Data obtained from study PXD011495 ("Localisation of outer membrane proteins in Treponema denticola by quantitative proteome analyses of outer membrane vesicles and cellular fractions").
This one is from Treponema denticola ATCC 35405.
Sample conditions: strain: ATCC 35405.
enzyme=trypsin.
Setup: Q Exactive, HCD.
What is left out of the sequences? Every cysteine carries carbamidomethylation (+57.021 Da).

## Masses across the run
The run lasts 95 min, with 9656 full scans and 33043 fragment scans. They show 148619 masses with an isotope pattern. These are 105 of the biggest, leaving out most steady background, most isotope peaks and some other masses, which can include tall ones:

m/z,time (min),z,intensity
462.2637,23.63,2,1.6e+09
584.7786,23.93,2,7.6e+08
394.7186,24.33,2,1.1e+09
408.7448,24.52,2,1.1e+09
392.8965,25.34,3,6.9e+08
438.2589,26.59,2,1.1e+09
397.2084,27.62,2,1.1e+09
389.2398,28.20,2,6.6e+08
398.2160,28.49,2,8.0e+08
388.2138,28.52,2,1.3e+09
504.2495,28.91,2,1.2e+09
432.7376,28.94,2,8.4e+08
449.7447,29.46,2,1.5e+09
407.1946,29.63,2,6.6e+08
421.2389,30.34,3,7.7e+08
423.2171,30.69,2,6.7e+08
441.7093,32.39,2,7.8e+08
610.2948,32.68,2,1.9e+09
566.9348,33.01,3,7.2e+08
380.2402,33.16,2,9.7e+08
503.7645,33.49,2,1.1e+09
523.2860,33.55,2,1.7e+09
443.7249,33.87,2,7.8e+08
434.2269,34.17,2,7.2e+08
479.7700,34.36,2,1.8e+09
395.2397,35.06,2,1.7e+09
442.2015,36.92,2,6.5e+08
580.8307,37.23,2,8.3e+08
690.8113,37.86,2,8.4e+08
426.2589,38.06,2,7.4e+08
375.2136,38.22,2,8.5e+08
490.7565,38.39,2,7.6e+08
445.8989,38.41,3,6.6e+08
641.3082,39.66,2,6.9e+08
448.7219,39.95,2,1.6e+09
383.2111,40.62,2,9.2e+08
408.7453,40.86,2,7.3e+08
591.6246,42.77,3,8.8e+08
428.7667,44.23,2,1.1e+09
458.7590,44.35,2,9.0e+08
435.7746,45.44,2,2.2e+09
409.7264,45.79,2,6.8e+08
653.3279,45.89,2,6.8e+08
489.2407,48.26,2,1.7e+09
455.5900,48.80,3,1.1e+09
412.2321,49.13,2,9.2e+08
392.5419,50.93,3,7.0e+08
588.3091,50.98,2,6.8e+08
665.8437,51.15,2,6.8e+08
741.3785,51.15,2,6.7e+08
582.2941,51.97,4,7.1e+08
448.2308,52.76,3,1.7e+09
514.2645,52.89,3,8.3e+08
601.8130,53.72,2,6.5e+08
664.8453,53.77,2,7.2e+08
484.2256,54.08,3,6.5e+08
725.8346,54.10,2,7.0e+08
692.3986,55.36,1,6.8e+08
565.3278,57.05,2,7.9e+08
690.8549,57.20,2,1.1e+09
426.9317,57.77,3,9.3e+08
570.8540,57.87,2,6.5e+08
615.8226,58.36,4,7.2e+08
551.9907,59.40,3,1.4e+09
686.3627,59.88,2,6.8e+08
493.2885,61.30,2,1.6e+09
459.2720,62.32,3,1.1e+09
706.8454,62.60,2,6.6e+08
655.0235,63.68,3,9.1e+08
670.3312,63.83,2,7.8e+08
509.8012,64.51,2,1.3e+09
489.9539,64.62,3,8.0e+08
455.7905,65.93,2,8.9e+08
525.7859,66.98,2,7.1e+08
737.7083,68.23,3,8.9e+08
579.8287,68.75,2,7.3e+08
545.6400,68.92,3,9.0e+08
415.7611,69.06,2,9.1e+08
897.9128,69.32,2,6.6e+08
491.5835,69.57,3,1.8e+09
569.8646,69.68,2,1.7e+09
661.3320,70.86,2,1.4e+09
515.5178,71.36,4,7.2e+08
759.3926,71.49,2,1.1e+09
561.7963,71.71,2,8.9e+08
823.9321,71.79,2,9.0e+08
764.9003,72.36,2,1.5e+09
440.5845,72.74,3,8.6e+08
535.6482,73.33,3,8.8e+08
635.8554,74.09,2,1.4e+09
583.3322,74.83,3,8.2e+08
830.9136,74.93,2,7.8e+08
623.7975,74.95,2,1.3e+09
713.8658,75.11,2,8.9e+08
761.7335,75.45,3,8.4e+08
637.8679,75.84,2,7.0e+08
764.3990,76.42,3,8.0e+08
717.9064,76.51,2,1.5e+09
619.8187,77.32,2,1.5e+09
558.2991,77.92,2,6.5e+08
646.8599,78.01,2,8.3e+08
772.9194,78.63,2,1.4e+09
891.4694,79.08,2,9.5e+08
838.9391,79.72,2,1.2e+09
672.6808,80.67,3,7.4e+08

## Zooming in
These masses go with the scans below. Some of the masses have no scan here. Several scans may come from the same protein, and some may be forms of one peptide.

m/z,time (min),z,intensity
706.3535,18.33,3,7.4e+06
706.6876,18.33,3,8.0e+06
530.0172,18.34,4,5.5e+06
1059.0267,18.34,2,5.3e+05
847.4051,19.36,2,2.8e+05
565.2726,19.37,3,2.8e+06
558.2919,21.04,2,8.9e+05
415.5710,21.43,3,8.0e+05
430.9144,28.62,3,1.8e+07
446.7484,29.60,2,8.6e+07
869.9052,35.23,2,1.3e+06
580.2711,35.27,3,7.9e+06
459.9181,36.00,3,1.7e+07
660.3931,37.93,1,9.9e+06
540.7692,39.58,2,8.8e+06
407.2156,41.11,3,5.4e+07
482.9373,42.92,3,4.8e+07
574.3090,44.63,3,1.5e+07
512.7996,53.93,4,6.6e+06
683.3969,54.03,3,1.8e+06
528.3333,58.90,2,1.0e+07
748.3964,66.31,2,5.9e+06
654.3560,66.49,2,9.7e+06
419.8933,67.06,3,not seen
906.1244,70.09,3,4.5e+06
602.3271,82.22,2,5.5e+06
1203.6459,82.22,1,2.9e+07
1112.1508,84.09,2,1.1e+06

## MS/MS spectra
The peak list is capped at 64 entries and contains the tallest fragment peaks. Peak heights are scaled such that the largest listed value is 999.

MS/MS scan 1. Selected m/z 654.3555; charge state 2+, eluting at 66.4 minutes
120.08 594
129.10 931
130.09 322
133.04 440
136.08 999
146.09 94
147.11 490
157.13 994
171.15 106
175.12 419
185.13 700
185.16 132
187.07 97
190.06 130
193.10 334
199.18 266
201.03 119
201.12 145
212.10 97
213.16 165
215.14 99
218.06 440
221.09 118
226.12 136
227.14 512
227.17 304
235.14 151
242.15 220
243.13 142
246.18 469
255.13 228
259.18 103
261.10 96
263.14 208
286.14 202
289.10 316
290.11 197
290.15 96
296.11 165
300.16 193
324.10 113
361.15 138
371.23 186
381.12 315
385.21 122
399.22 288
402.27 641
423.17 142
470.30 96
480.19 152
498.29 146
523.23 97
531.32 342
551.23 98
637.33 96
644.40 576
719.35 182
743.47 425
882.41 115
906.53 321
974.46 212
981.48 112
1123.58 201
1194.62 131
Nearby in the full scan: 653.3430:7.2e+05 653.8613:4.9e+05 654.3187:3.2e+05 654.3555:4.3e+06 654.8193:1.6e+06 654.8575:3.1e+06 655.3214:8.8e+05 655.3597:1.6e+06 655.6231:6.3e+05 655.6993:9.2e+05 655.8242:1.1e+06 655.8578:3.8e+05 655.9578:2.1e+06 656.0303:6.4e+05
Fragment annotation: 147.11 y1 | 246.18 y2 | 402.27 y4 | 531.32 y5 | 644.40 y6 | 743.47 y7 | 906.53 y8 | 1123.58 y10 | 1194.62 y11 | 185.13 b2 | 242.15 b3 | 129.10 y1-H2O | 130.09 y1-NH3 | 157.13 a2 | 286.14 int EGV | 289.10 int AGC | 300.16 int LEG | 381.12 int GCY | 385.21 int EGVV | 399.22 int VLEG | 423.17 int CYV | 480.19 int GCYV | 133.04 Imm-C(cam) | 136.08 Imm-Y
What it could be: {"IAGCYVLEGVVK": 0.99}
From: Translation initiation factor IF-2 (infB, Q73NP6)

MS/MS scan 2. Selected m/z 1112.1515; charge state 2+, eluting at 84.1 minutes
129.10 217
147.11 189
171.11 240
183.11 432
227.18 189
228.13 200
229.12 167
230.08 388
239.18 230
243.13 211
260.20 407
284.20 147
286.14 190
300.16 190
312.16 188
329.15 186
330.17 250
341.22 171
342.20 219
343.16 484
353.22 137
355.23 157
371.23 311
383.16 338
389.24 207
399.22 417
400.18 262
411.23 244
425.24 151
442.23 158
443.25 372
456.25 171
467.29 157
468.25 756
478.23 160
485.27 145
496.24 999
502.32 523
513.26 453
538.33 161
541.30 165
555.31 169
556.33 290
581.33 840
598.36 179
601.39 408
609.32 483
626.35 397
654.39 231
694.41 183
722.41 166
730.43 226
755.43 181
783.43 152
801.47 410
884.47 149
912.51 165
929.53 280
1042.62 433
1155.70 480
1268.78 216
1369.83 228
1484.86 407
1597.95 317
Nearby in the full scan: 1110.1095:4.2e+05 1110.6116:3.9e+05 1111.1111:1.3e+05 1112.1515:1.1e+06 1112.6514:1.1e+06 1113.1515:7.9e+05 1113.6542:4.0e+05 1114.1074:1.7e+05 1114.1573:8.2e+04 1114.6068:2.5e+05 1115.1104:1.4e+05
Fragment annotation: 147.11 y1 | 260.20 y2 | 389.24 y3 | 502.32 y4 | 601.39 y5 | 730.43 y6 | 801.47 y7 | 929.53 y8 | 1042.62 y9 | 1155.70 y10 | 1268.78 y11 | 1369.83 y12 | 1484.86 y13 | 1597.95 y14 | 171.11 b2 | 284.20 b3 | 399.22 b4 | 513.26 b5 | 626.35 b6 | 129.10 y1-H2O | 371.23 y3-H2O | 912.51 y8-NH3 | 496.24 b5-NH3 | 609.32 b6-NH3 | 722.41 b7-NH3 | 485.27 a5 | 598.36 a6 | 227.18 int LL | 228.13 int NL | 229.12 int LD | 230.08 int DN | 243.13 int LE | 286.14 int GLD | 300.16 int AEV | 312.16 int LDT-H2O | 329.15 int QAE | 330.17 int LDT | 341.22 int NLL | 342.20 int LLD | 343.16 int LDN | 355.23 int LLQ | 400.18 int GLDN | 442.23 int LQAE | 443.25 int LLDT | 456.25 int LDNL
What it could be: {"LGLDNLLDTILLQAEVLELK": 0.99}
From: Translation initiation factor IF-2 (infB, Q73NP6)

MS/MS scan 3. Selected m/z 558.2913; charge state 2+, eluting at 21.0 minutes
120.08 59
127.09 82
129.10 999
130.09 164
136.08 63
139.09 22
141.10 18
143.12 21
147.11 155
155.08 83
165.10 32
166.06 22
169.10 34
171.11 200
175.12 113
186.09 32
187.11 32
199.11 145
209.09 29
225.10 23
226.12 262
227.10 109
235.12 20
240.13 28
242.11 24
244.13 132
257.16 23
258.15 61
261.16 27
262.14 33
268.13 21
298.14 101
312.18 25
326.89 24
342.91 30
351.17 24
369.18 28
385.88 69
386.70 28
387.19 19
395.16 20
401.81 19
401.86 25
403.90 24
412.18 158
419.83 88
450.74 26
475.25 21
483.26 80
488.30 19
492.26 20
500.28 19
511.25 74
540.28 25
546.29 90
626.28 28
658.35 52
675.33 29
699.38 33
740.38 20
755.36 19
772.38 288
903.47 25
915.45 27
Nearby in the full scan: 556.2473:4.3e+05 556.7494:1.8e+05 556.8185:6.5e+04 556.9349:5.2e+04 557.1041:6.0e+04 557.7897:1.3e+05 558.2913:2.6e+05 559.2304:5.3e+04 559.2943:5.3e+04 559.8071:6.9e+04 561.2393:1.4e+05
Fragment annotation: 147.11 y1 | 262.14 y2 | 475.25 y4 | 546.29 y5 | 675.33 y6 | 772.38 y7 | 386.70 y7 2+ | 450.74 y8 2+ | 129.10 y1-H2O | 130.09 y1-NH3 | 244.13 y2-H2O | 755.36 y7-NH3 | 369.18 b7-NH3 2+ | 187.11 a2 | 298.14 int PEA | 412.18 int PEAN | 511.25 int PEANV | 626.28 int PEANVD
What it could be: {"VDKPEANVDK isolated at M+1": 0.99}
From: Translation initiation factor IF-2 (infB, Q73NP6)

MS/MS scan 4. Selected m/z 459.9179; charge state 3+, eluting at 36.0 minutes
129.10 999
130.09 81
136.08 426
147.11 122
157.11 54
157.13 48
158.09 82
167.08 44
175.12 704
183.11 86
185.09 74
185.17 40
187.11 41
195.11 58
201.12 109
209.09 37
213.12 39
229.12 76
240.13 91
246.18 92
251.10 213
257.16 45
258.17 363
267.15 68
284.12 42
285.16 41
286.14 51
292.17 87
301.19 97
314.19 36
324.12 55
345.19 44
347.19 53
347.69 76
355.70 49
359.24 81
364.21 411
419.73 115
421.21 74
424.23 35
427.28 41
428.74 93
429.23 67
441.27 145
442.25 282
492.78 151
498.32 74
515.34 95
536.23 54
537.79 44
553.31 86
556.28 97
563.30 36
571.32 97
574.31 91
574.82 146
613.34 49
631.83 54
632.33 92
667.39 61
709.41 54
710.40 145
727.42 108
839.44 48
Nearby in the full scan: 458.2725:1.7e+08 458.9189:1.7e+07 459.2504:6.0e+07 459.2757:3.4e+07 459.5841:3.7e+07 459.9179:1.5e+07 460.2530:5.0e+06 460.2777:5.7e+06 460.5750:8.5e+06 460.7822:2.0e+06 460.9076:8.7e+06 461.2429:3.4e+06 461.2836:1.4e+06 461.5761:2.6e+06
Fragment annotation: 175.12 y1 | 515.34 y4 | 258.17 y4 2+ | 727.42 y6 | 364.21 y6 2+ | 428.74 y7 2+ | 492.78 y8 2+ | 574.31 y9 2+ | 631.83 y10 2+ | 229.12 b2 | 157.11 y1-H2O | 158.09 y1-NH3 | 314.19 y2-NH3 | 427.28 y3-NH3 | 498.32 y4-NH3 | 613.34 y5-NH3 | 709.41 y6-H2O | 710.40 y6-NH3 | 355.70 y6-NH3 2+ | 839.44 y7-NH3 | 419.73 y7-H2O 2+ | 201.12 a2 | 284.12 int PDA | 292.17 int YK | 421.21 int YKE | 553.31 int PDALR | 136.08 Imm-Y | 574.82 y9 2+ iso1 | 632.33 y10 2+ iso1
What it could be: {"IDYKEPDALRR isolated at M+2": 0.99}
From: Small ribosomal subunit protein bS18 (rpsR, Q73M34)

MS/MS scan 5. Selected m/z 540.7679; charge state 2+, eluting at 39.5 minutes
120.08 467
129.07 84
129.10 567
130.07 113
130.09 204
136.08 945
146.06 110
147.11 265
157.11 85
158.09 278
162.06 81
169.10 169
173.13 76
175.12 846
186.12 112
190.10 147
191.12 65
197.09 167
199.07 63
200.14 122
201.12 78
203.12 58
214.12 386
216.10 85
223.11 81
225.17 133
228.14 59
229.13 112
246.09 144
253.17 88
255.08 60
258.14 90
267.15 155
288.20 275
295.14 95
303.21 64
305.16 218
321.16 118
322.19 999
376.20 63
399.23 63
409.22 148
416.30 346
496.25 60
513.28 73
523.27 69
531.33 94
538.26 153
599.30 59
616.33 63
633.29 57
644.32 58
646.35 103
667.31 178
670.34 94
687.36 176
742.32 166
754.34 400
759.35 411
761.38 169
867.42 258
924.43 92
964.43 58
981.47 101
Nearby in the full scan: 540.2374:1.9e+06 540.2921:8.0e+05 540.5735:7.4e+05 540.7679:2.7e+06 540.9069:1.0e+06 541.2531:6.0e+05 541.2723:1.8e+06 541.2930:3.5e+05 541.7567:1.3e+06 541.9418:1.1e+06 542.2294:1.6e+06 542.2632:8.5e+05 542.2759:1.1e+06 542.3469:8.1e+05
Fragment annotation: 175.12 y1 | 409.22 y3 | 538.26 y4 | 667.31 y5 | 754.34 y6 | 867.42 y7 | 981.47 y8 | 214.12 b2 | 157.11 y1-H2O | 158.09 y1-NH3 | 321.16 y2-NH3 | 964.43 y8-NH3 | 197.09 b2-NH3 | 186.12 a2 | 136.08 Imm-Y
What it could be: {"VNLSEEAYR": 0.99}
From: Cysteine protease domain, YopT-type (TDE_0594, Q73Q50)

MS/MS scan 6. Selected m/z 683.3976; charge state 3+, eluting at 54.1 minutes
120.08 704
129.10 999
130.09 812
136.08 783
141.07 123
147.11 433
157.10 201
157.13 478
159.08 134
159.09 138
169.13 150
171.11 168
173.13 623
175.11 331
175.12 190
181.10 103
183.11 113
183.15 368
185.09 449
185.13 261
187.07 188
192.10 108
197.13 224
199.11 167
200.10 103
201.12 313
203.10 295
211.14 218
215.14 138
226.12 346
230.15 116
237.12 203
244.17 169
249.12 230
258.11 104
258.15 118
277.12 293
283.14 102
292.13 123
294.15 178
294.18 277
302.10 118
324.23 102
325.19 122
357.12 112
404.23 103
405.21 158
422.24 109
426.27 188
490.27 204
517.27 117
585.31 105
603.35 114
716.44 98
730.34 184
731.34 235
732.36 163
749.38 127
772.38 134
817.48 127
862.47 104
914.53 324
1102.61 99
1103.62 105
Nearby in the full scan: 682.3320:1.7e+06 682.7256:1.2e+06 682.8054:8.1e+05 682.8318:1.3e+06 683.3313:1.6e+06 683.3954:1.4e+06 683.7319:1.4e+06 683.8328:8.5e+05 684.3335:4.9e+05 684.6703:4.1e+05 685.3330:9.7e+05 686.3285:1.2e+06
Fragment annotation: 147.11 y1 | 772.38 y7 | 197.13 b2 | 129.10 y1-H2O | 130.09 y1-NH3 | 169.13 a2
What it could be: {"VPIIVAVNKVDKPEANVDK": 0.60, "none of these": 0.40}
From: Translation initiation factor IF-2 (infB, Q73NP6), if the peptide is right

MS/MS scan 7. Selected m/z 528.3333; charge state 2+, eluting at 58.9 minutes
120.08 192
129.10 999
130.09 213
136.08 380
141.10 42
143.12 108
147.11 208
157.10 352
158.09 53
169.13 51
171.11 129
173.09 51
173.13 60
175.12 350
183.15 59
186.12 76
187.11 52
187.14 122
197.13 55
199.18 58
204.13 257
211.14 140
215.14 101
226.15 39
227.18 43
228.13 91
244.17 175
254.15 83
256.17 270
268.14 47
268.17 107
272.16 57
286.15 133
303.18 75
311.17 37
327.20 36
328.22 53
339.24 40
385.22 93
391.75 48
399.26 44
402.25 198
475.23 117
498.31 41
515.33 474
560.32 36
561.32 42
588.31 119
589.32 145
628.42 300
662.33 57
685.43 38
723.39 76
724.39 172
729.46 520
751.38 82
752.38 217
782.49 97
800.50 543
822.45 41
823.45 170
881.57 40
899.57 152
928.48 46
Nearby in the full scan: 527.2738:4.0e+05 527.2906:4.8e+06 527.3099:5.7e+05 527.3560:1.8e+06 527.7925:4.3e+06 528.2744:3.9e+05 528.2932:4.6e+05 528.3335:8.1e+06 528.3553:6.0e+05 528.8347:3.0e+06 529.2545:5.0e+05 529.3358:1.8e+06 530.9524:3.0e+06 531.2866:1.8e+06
Fragment annotation: 175.12 y1 | 303.18 y2 | 402.25 y3 | 515.33 y4 | 628.42 y5 | 729.46 y6 | 800.50 y7 | 899.57 y8 | 157.10 b2 | 256.17 b3 | 327.20 b4 | 158.09 y1-NH3 | 286.15 y2-NH3 | 385.22 y3-NH3 | 782.49 y7-H2O | 391.75 y7-H2O 2+ | 129.10 a2 | 143.12 int VA-CO | 171.11 int VA | 173.09 int AT | 187.14 int TI-CO | 197.13 int TI-H2O | 199.18 int II-CO | 215.14 int TI | 227.18 int II | 228.13 int VQ | 254.15 int VAT-H2O | 272.16 int VAT | 328.22 int TII | 399.26 int ATII
What it could be: {"GVVATIIVQR": 0.99}
From: Translation initiation factor IF-2 (infB, Q73NP6)

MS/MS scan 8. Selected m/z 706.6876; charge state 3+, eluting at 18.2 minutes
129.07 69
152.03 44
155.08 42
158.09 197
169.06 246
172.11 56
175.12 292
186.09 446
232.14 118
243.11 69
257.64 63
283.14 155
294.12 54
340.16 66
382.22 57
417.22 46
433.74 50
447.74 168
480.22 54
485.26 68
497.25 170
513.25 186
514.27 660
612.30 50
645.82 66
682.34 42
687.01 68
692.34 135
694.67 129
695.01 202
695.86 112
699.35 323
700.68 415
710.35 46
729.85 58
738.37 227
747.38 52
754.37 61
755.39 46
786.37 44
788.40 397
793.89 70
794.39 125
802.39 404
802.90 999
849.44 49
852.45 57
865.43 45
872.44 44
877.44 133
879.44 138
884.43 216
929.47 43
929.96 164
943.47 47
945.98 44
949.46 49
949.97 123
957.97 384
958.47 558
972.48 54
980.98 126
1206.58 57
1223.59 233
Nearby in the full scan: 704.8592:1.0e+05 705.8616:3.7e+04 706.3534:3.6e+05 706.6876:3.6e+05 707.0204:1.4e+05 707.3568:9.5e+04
Fragment annotation: 175.12 y1 | 232.14 y2 | 417.22 y4 | 514.27 y5 | 257.64 y5 2+ | 699.35 y7 | 884.43 y9 | 1223.59 y13 | 612.30 y13 2+ | 754.37 y15 2+ | 802.90 y16 2+ | 186.09 b2 | 243.11 b3 | 513.25 b5 | 738.37 b7 | 447.74 b8 2+ | 645.82 b13 2+ | 802.39 b16 2+ | 879.44 b18 2+ | 943.47 b19 2+ | 497.25 y5-NH3 | 794.39 y16-NH3 2+ | 872.44 y17-NH3 2+ | 929.47 y18-NH3 2+ | 957.97 y19-NH3 2+ | 169.06 b2-NH3 | 877.44 b8-NH3 | 729.85 b15-NH3 2+ | 793.89 b16-NH3 2+ | 158.09 a2 | 485.26 a5 | 700.68 prec-NH3 3+ | 155.08 int PG | 283.14 int GQP | 340.16 int PGGQ | 382.22 int RPQ | 929.96 y18-NH3 2+ iso1 | 958.47 y19-NH3 2+ iso1
What it could be: {"GQGNRPQRPGGQGQGQPGQGR isolated at M+1": 0.99}
From: Translation initiation factor IF-2 (infB, Q73NP6)

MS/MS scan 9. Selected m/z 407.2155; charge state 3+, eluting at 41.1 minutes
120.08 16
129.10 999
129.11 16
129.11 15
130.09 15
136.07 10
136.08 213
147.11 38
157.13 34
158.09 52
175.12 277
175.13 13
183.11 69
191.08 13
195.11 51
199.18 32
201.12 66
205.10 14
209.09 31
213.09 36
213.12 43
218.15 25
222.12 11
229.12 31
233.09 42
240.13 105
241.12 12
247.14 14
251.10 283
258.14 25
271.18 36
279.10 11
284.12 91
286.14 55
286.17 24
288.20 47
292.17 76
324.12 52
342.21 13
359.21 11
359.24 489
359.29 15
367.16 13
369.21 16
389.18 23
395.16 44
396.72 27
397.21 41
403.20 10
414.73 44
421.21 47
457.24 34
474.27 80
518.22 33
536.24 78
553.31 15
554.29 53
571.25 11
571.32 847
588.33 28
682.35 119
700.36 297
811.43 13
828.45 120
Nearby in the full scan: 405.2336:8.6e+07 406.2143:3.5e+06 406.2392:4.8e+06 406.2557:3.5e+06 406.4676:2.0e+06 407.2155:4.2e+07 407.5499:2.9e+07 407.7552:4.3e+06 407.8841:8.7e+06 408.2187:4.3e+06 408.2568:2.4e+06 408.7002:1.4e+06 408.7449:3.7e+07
Fragment annotation: 175.12 y1 | 288.20 y2 | 359.24 y3 | 474.27 y4 | 571.32 y5 | 286.17 y5 2+ | 700.36 y6 | 828.45 y7 | 414.73 y7 2+ | 229.12 b2 | 158.09 y1-NH3 | 271.18 y2-NH3 | 342.21 y3-NH3 | 457.24 y4-NH3 | 553.31 y5-H2O | 554.29 y5-NH3 | 682.35 y6-H2O | 811.43 y7-NH3 | 201.12 a2 | 213.09 int PD | 240.13 int KE-H2O | 251.10 int DY-CO | 258.14 int KE | 279.10 int DY | 284.12 int PDA | 292.17 int YK | 397.21 int PDAL | 403.20 int YKE-H2O | 421.21 int YKE | 536.24 int DYKE | 129.11 Imm-R | 136.08 Imm-Y
What it could be: {"IDYKEPDALR": 0.99}
From: Small ribosomal subunit protein bS18 (rpsR, Q73M34)

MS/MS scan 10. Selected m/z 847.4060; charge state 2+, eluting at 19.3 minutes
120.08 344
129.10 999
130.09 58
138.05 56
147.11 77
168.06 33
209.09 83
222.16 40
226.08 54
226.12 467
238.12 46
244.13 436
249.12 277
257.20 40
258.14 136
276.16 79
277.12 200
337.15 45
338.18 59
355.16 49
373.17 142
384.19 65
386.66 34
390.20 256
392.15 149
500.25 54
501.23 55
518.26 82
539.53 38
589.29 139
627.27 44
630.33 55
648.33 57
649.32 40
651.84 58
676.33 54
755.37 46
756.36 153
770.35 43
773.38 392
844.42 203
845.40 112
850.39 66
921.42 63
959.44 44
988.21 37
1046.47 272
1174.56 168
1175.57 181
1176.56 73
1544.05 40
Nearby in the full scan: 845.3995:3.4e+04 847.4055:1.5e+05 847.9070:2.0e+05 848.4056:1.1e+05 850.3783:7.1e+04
Fragment annotation: 147.11 y1 | 276.16 y2 | 390.20 y3 | 518.26 y4 | 589.29 y5 | 676.33 y6 | 773.38 y7 | 844.42 y8 | 959.44 y9 | 1046.47 y10 | 1174.56 y11 | 651.84 y12 2+ | 277.12 b2 | 392.15 b3 | 648.33 b5 | 850.39 b7 | 1176.56 b11 | 129.10 y1-H2O | 130.09 y1-NH3 | 258.14 y2-H2O | 373.17 y3-NH3 | 500.25 y4-H2O | 501.23 y4-NH3 | 755.37 y7-H2O | 756.36 y7-NH3 | 630.33 b5-H2O | 249.12 a2 | 244.13 int DK | 257.20 int KK | 384.19 int PSAQ | 627.27 int PSAQNE | 120.08 Imm-F | 1175.57 y11 iso1
What it could be: {"FEDKKSDAPSAQNEK": 0.99}
From: Translation initiation factor IF-2 (infB, Q73NP6)

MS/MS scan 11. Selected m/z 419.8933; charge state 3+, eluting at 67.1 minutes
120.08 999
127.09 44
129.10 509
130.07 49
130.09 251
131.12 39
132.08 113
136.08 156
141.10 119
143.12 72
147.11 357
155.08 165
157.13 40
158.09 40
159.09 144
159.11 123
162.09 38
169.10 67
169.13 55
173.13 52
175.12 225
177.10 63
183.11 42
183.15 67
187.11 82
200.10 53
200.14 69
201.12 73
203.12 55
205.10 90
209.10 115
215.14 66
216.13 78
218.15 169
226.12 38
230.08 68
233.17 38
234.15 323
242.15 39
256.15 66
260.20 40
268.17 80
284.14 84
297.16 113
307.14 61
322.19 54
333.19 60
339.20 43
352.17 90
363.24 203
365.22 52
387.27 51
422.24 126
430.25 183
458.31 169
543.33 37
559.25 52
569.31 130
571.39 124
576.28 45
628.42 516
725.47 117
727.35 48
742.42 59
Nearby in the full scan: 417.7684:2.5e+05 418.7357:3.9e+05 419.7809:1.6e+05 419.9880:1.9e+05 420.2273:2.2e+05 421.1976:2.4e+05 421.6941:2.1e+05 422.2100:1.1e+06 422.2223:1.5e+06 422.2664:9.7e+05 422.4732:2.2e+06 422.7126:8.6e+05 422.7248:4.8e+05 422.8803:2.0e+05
Fragment annotation: 147.11 y1 | 218.15 y2 | 365.22 y3 | 183.11 y3 2+ | 422.24 y4 | 569.31 y5 | 200.14 b2 | 576.28 b5 | 129.10 y1-H2O | 130.09 y1-NH3 | 201.12 y2-NH3 | 333.19 y6-NH3 2+ | 297.16 b3-H2O | 559.25 b5-NH3 | 352.17 int FGF | 120.08 Imm-F
What it could be: {"AKDNFLFGFAK": 0.99}
From: ABC transporter, ATP-binding protein (TDE_0045, Q73RP0)
Apparently also in the isolation window: LPGLAVLR, 2+, precursor 419.78. Ions: 175.12 y1 | 268.17 b3 | 387.27 y3 | 458.31 y4 | 571.39 y5 | 628.42 y6 | 725.47 y7

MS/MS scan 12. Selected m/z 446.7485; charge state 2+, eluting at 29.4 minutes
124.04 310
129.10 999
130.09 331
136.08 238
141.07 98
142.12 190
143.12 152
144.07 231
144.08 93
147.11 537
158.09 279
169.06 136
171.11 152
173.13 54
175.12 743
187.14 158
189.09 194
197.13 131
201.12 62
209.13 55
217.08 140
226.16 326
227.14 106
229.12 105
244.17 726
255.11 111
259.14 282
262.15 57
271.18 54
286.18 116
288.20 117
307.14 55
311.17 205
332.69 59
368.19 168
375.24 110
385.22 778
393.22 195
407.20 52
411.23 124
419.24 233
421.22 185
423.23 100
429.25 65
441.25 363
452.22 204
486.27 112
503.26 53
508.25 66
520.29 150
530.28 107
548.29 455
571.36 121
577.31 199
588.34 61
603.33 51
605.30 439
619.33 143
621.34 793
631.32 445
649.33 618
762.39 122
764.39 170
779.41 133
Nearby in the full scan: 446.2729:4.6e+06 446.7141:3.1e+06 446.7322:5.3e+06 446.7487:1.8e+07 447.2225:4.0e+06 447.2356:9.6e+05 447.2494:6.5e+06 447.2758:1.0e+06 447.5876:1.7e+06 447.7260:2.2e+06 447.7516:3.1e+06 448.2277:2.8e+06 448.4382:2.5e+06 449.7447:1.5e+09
Fragment annotation: 175.12 y1 | 288.20 y2 | 375.24 y3 | 141.07 b1 | 158.09 y1-NH3 | 271.18 y2-NH3 | 136.08 Imm-Y
What it could be: {"(+26)-NTYLSIR": 0.25, "FMKLEPK": 0.10, "none of these": 0.65}
Another sequence also explains some of the peaks.
From: ABC transporter, ATP-binding protein (TDE_0045, Q73RP0), if the peptide is right

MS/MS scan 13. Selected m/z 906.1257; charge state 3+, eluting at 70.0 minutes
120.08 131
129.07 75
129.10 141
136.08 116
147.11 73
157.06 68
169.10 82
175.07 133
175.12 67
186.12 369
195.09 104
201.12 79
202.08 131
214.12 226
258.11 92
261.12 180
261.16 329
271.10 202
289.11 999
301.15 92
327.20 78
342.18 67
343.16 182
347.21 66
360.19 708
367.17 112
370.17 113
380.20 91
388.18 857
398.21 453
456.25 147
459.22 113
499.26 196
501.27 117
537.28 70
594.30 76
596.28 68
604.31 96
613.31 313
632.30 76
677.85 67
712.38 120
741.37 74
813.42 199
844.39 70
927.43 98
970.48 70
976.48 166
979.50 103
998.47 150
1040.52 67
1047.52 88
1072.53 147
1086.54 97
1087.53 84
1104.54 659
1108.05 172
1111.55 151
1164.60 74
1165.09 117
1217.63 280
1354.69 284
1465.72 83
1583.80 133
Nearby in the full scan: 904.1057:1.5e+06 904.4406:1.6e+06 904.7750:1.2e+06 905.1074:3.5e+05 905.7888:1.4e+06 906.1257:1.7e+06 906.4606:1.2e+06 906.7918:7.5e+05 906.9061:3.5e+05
Fragment annotation: 147.11 y1 | 261.16 y3 | 398.21 y4 | 499.26 y5 | 613.31 y6 | 712.38 y7 | 813.42 y8 | 976.48 y9 | 1047.52 y10 | 1104.54 y11 | 1217.63 y12 | 1354.69 y13 | 677.85 y13 2+ | 1583.80 y15 | 979.50 y19 2+ | 1072.53 y21 2+ | 1108.05 y22 2+ | 1164.60 y23 2+ | 175.07 b2 | 289.11 b3 | 388.18 b4 | 501.27 b5 | 129.10 y1-H2O | 186.12 y2-H2O | 380.20 y4-H2O | 596.28 y6-NH3 | 1086.54 y11-H2O | 1087.53 y11-NH3 | 1465.72 y14-NH3 | 157.06 b2-H2O | 271.10 b3-H2O | 370.17 b4-H2O | 261.12 a3 | 360.19 a4 | 129.07 int AG | 195.09 int HG | 201.12 int TV | 202.08 int SN | 214.12 int NV | 258.11 int AGE | 301.15 int SNV | 327.20 int NVI | 367.17 int TQH | 120.08 Imm-F | 136.08 Imm-Y | 1165.09 y23 2+ iso1
What it could be: {"SSNVIAGEFGGITQHIGAYTVNTHGGK isolated at M+1": 0.99}
From: Translation initiation factor IF-2 (infB, Q73NP6)

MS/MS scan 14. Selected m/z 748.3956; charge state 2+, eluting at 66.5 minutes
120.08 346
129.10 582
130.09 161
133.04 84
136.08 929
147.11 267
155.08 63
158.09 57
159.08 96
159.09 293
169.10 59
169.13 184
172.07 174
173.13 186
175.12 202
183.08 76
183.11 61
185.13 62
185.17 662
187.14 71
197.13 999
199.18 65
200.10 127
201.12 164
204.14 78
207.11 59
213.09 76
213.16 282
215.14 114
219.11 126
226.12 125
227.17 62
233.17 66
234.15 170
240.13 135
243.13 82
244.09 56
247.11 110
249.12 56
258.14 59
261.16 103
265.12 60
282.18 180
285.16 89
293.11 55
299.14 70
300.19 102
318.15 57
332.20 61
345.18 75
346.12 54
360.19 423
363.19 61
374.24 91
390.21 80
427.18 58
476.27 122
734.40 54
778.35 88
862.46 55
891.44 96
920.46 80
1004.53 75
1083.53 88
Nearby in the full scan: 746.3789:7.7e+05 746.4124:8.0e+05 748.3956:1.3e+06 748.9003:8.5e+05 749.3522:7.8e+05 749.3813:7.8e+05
Fragment annotation: 147.11 y1 | 234.15 y2 | 363.19 y3 | 476.27 y4 | 920.46 y8 | 1083.53 y9 | 213.16 b2 | 300.19 b3 | 129.10 y1-H2O | 130.09 y1-NH3 | 345.18 y3-H2O | 282.18 b3-H2O | 185.17 a2 | 346.12 int DET | 136.08 Imm-Y
What it could be: {"IVSLYDETVIESK": 0.90}
From: Translation initiation factor IF-2 (infB, Q73NP6)

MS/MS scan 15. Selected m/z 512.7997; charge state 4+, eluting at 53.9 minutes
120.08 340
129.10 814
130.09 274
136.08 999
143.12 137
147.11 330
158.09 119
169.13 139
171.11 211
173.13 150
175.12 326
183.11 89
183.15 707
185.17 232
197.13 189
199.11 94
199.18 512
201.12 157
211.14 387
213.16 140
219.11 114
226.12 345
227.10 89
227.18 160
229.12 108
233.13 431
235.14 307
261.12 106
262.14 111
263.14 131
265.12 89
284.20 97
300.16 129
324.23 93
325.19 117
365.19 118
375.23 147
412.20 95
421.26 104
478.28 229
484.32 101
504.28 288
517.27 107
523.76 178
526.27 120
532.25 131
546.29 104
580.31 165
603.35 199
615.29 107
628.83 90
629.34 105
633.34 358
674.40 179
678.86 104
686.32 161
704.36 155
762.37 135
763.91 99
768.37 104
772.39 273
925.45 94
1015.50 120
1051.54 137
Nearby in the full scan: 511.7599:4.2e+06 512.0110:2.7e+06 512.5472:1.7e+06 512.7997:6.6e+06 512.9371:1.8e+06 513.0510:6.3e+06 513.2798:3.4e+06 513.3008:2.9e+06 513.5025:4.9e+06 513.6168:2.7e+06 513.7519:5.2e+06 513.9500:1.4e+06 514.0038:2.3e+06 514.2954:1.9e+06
Fragment annotation: 147.11 y1 | 262.14 y2 | 546.29 y5 | 772.39 y7 | 1015.50 y9 | 678.86 y12 2+ | 763.91 y14 2+ | 197.13 b2 | 129.10 y1-H2O | 130.09 y1-NH3 | 169.13 a2
What it could be: {"VPIIVAVNKVDKPEANVDK": 0.90}
From: Translation initiation factor IF-2 (infB, Q73NP6)

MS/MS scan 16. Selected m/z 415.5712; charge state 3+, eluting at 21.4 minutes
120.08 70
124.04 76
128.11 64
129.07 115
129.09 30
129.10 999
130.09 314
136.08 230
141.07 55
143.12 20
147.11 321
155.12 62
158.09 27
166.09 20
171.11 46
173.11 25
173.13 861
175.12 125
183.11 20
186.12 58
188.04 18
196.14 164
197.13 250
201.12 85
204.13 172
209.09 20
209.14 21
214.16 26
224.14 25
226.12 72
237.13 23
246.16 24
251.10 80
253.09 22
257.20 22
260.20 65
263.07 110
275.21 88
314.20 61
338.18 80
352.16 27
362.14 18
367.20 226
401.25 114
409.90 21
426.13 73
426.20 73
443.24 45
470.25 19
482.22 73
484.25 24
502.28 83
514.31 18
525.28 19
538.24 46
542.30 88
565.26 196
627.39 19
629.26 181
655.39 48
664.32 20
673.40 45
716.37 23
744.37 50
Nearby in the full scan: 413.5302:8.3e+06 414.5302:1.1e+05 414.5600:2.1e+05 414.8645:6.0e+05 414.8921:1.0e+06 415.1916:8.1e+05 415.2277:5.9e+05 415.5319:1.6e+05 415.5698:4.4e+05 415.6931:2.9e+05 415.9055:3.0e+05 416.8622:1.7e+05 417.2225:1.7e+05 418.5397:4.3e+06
Fragment annotation: 147.11 y1 | 260.20 y2 | 673.40 y5 | 401.25 y6 2+ | 502.28 y8 2+ | 129.10 y1-H2O | 130.09 y1-NH3 | 655.39 y5-H2O | 224.14 b2-H2O | 426.20 b4-H2O | 484.25 b8-H2O 2+ | 214.16 a2 | 409.90 prec-NH3 3+
What it could be: {"QISDKRQELK": 0.90}
From: Translation initiation factor IF-2 (infB, Q73NP6)

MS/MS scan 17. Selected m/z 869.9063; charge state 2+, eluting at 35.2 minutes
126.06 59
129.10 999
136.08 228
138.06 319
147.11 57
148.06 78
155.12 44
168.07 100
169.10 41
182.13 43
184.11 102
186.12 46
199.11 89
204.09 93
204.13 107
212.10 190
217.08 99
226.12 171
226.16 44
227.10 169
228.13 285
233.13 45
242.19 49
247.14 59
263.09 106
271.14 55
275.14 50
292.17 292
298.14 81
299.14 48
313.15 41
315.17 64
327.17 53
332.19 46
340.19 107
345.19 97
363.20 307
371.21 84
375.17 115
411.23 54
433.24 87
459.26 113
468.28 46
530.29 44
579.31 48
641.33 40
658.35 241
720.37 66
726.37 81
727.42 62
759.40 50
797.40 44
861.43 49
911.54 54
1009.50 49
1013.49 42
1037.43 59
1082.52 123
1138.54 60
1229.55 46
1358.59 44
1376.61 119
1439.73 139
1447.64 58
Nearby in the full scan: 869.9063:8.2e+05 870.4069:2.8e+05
Fragment annotation: 148.06 y1 | 263.09 y2 | 1037.43 y9 | 1376.61 y12 | 1447.64 y13 | 292.17 b2 | 363.20 b3 | 1358.59 y12-H2O | 275.14 b2-NH3 | 345.19 b3-H2O | 298.14 int APE | 340.19 int PEI | 411.23 int APEI | 468.28 int PEIK | 726.37 int PEIKEE | 136.08 Imm-Y
What it could be: {"YKAPEIKEEGTETDE": 0.90}
From: Translation initiation factor IF-2 (infB, Q73NP6)

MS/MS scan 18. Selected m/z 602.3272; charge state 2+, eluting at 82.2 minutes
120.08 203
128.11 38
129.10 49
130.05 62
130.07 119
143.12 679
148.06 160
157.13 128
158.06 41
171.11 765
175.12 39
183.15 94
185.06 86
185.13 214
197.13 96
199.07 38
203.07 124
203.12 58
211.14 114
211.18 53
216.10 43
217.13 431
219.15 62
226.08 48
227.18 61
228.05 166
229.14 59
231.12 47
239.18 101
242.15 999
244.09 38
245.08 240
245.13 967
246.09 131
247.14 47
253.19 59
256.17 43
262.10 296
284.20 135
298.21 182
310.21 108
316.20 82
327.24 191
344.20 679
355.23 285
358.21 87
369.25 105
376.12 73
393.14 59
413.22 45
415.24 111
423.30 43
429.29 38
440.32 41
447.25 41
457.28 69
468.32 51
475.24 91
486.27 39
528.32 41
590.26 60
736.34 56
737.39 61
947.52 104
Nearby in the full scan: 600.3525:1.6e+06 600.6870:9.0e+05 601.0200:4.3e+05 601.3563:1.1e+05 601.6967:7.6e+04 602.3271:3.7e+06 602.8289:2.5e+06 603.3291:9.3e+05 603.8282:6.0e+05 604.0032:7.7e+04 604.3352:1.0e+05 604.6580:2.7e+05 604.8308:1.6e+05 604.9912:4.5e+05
Fragment annotation: 148.06 y1 | 262.10 y2 | 393.14 y3 | 736.34 y6 | 171.11 b2 | 242.15 b3 | 355.23 b4 | 468.32 b5 | 130.05 y1-H2O | 244.09 y2-H2O | 245.08 y2-NH3 | 376.12 y3-NH3 | 143.12 a2 | 327.24 a4 | 440.32 a5 | 157.13 int AL-CO | 183.15 int LP-CO | 185.13 int AL | 203.12 int VM-CO | 211.14 int LP | 217.13 int PF-CO | 219.15 int FV-CO | 227.18 int LL | 231.12 int VM | 245.13 int PF | 246.09 int MN | 247.14 int FV | 284.20 int VAL | 298.21 int ALL | 344.20 int PFV | 358.21 int LPF | 457.28 int LPFV | 475.24 int PFVM | 120.08 Imm-F
What it could be: {"AVALLPFVMNE": 0.99}
From: Small ribosomal subunit protein bS18 (rpsR, Q73M34)

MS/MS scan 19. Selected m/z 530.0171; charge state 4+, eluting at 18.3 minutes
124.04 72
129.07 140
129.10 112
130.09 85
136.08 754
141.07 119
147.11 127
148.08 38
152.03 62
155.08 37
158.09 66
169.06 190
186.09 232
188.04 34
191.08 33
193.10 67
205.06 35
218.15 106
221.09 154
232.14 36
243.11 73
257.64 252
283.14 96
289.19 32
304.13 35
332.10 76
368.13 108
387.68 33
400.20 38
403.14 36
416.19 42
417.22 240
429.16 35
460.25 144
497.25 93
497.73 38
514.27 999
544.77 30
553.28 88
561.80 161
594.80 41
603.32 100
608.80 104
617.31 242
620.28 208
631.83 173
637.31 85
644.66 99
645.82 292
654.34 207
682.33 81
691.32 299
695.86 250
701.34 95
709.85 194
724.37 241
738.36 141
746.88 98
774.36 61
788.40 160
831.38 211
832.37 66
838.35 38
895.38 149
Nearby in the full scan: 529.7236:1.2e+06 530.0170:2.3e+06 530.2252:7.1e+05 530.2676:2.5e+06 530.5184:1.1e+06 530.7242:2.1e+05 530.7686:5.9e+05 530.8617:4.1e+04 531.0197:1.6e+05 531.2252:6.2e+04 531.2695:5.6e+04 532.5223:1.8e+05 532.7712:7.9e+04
Fragment annotation: 232.14 y2 | 417.22 y4 | 514.27 y5 | 257.64 y5 2+ | 644.66 y19 3+ | 186.09 b2 | 243.11 b3 | 738.36 b7 | 553.28 b11 2+ | 617.31 b12 2+ | 645.82 b13 2+ | 709.85 b14 2+ | 400.20 y4-NH3 | 497.25 y5-NH3 | 682.33 y7-NH3 | 169.06 b2-NH3 | 544.77 b11-NH3 2+ | 608.80 b12-NH3 2+ | 637.31 b13-NH3 2+ | 701.34 b14-NH3 2+ | 158.09 a2 | 155.08 int PG | 283.14 int GQP
What it could be: {"GQGNRPQRPGGQGQGQPGQGR": 0.99}
From: Translation initiation factor IF-2 (infB, Q73NP6)

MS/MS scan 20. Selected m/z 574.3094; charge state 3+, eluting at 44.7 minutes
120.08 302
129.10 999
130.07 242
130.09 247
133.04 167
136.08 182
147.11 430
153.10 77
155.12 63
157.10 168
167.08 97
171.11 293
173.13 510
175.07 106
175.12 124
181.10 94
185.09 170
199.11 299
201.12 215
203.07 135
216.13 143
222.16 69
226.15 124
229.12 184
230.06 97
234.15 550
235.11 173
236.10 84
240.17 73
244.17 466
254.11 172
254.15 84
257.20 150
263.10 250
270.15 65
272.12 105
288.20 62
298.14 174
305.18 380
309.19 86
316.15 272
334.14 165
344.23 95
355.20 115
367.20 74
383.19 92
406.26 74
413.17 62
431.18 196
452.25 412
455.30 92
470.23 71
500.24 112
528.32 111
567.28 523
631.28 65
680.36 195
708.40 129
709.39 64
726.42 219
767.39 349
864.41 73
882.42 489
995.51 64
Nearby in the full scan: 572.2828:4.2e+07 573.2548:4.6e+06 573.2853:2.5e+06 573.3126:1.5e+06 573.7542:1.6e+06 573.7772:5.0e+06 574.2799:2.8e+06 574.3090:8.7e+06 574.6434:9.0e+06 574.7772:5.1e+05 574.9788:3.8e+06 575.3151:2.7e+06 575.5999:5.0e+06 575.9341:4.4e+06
Fragment annotation: 147.11 y1 | 234.15 y2 | 305.18 y3 | 452.25 y4 | 567.28 y5 | 680.36 y6 | 767.39 y7 | 882.42 y8 | 995.51 y9 | 257.20 b2 | 129.10 b2 2+ | 455.30 b4 | 726.42 b7 | 130.09 y1-NH3 | 216.13 y2-H2O | 864.41 y8-H2O | 240.17 b2-NH3 | 708.40 b7-H2O | 709.39 b7-NH3 | 355.20 b7-NH3 2+ | 157.10 int PS-CO | 167.08 int PS-H2O | 171.11 int PT-CO | 173.13 int SI-CO | 175.07 int SS | 181.10 int PT-H2O | 185.09 int PS | 199.11 int PT | 201.12 int SI | 203.07 int DS | 226.15 int KP | 229.12 int ID | 235.11 int DF-CO | 254.11 int PSS-H2O | 263.10 int DF | 272.12 int PSS | 298.14 int SID-H2O | 316.15 int SID | 334.14 int DFA | 383.19 int PTPS | 431.18 int DSID | 470.23 int PTPSS | 500.24 int PSSID | 120.08 Imm-F
What it could be: {"KKPTPSSIDSIDFASK": 0.99}
From: Translation initiation factor IF-2 (infB, Q73NP6)

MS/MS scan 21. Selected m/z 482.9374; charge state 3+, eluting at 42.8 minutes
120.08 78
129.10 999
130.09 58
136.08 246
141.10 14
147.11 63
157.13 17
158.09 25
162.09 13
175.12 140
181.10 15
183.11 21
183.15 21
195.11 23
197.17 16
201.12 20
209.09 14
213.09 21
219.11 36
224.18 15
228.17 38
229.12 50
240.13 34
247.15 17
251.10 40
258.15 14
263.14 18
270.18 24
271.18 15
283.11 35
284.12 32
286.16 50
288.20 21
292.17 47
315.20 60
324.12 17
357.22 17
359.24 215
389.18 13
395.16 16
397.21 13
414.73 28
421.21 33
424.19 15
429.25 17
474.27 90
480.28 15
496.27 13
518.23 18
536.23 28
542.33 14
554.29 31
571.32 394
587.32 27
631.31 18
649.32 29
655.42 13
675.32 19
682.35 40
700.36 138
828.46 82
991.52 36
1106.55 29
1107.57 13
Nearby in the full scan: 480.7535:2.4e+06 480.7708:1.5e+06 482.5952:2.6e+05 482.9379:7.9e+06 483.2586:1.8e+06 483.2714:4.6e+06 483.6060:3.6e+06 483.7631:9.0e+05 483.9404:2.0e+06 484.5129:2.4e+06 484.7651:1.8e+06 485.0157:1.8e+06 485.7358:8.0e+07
Relative to scan 9, this peptide measures about 227.17 Da heavier. Recurring here: scan 9's y2, y3, y4, y5, y5 2+, y6, y7 and y7 2+.
Fragment annotation: 175.12 y1 | 288.20 y2 | 359.24 y3 | 474.27 y4 | 571.32 y5 | 286.16 y5 2+ | 700.36 y6 | 828.46 y7 | 414.73 y7 2+ | 991.52 y8 | 496.27 y8 2+ | 1106.55 y9 | 228.17 b2 | 158.09 y1-NH3 | 271.18 y2-NH3 | 554.29 y5-NH3 | 682.35 y6-H2O | 201.12 int ID-CO | 213.09 int PD | 229.12 int ID | 240.13 int KE-H2O | 258.15 int KE | 284.12 int PDA | 292.17 int YK | 357.22 int KID | 421.21 int YKE | 536.23 int DYKE | 136.08 Imm-Y
What it could be: {"VKIDYKEPDALR": 0.98}
From: Small ribosomal subunit protein bS18 (rpsR, Q73M34)
Apparently also in the isolation window: M(ox)YILNPAK, 2+, precursor 483.26. Ions: 147.11 y1 | 315.20 y3 | 424.19 b3 | 429.25 y4 | 542.33 y5 | 655.42 y6

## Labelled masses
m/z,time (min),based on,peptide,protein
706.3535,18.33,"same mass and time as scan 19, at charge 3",GQGNRPQRPGGQGQGQPGQGR,infB
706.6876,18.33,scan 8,GQGNRPQRPGGQGQGQPGQGR isolated at M+1,infB
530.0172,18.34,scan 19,GQGNRPQRPGGQGQGQPGQGR,infB
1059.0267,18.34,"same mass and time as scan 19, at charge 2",GQGNRPQRPGGQGQGQPGQGR,infB
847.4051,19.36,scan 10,FEDKKSDAPSAQNEK,infB
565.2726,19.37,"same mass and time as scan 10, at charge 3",FEDKKSDAPSAQNEK,infB
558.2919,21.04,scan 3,VDKPEANVDK isolated at M+1,infB
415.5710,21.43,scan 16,QISDKRQELK,infB
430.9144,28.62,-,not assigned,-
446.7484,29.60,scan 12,(+26)-NTYLSIR (only a guess),"ABC transporter, ATP-binding protein (Q73RP0), if the peptide is right"
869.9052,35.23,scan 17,YKAPEIKEEGTETDE,infB
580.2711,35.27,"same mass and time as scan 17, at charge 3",YKAPEIKEEGTETDE,infB
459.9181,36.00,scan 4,IDYKEPDALRR isolated at M+2,rpsR
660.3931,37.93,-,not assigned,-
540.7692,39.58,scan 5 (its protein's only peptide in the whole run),VNLSEEAYR,"Cysteine protease domain, YopT-type (Q73Q50) (rests on one peptide)"
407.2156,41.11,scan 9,IDYKEPDALR,rpsR
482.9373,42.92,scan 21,VKIDYKEPDALR,rpsR
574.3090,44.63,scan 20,KKPTPSSIDSIDFASK,infB
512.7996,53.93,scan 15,VPIIVAVNKVDKPEANVDK,infB
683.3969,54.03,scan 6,VPIIVAVNKVDKPEANVDK (uncertain),"infB, if the peptide is right"
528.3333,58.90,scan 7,GVVATIIVQR,infB
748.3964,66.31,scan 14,IVSLYDETVIESK,infB
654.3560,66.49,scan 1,IAGCYVLEGVVK,infB
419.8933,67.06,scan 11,AKDNFLFGFAK,"ABC transporter, ATP-binding protein (Q73RP0)"
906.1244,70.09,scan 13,SSNVIAGEFGGITQHIGAYTVNTHGGK isolated at M+1,infB
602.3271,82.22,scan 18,AVALLPFVMNE,rpsR
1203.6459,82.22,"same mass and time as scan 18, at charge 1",AVALLPFVMNE,rpsR
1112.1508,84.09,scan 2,LGLDNLLDTILLQAEVLELK,infB

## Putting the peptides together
- Scans 1, 2, 3, 7, 8, 10, 13, 14, 15, 16, 17, 19 and 20: 12 peptides of Translation initiation factor IF-2 (infB, Q73NP6). These scans cover residues 105-119, 135-150, 169-189, 354-366, 399-425, 477-495, 525-544, 565-574, 638-647, 799-810 and 882-896 of its 896 residues. Scan 6 may belong here too.
- Scans 4, 9, 18 and 21: 4 peptides of Small ribosomal subunit protein bS18 (rpsR, Q73M34). These scans cover residues 34-46 and 79-89 of its 89 residues.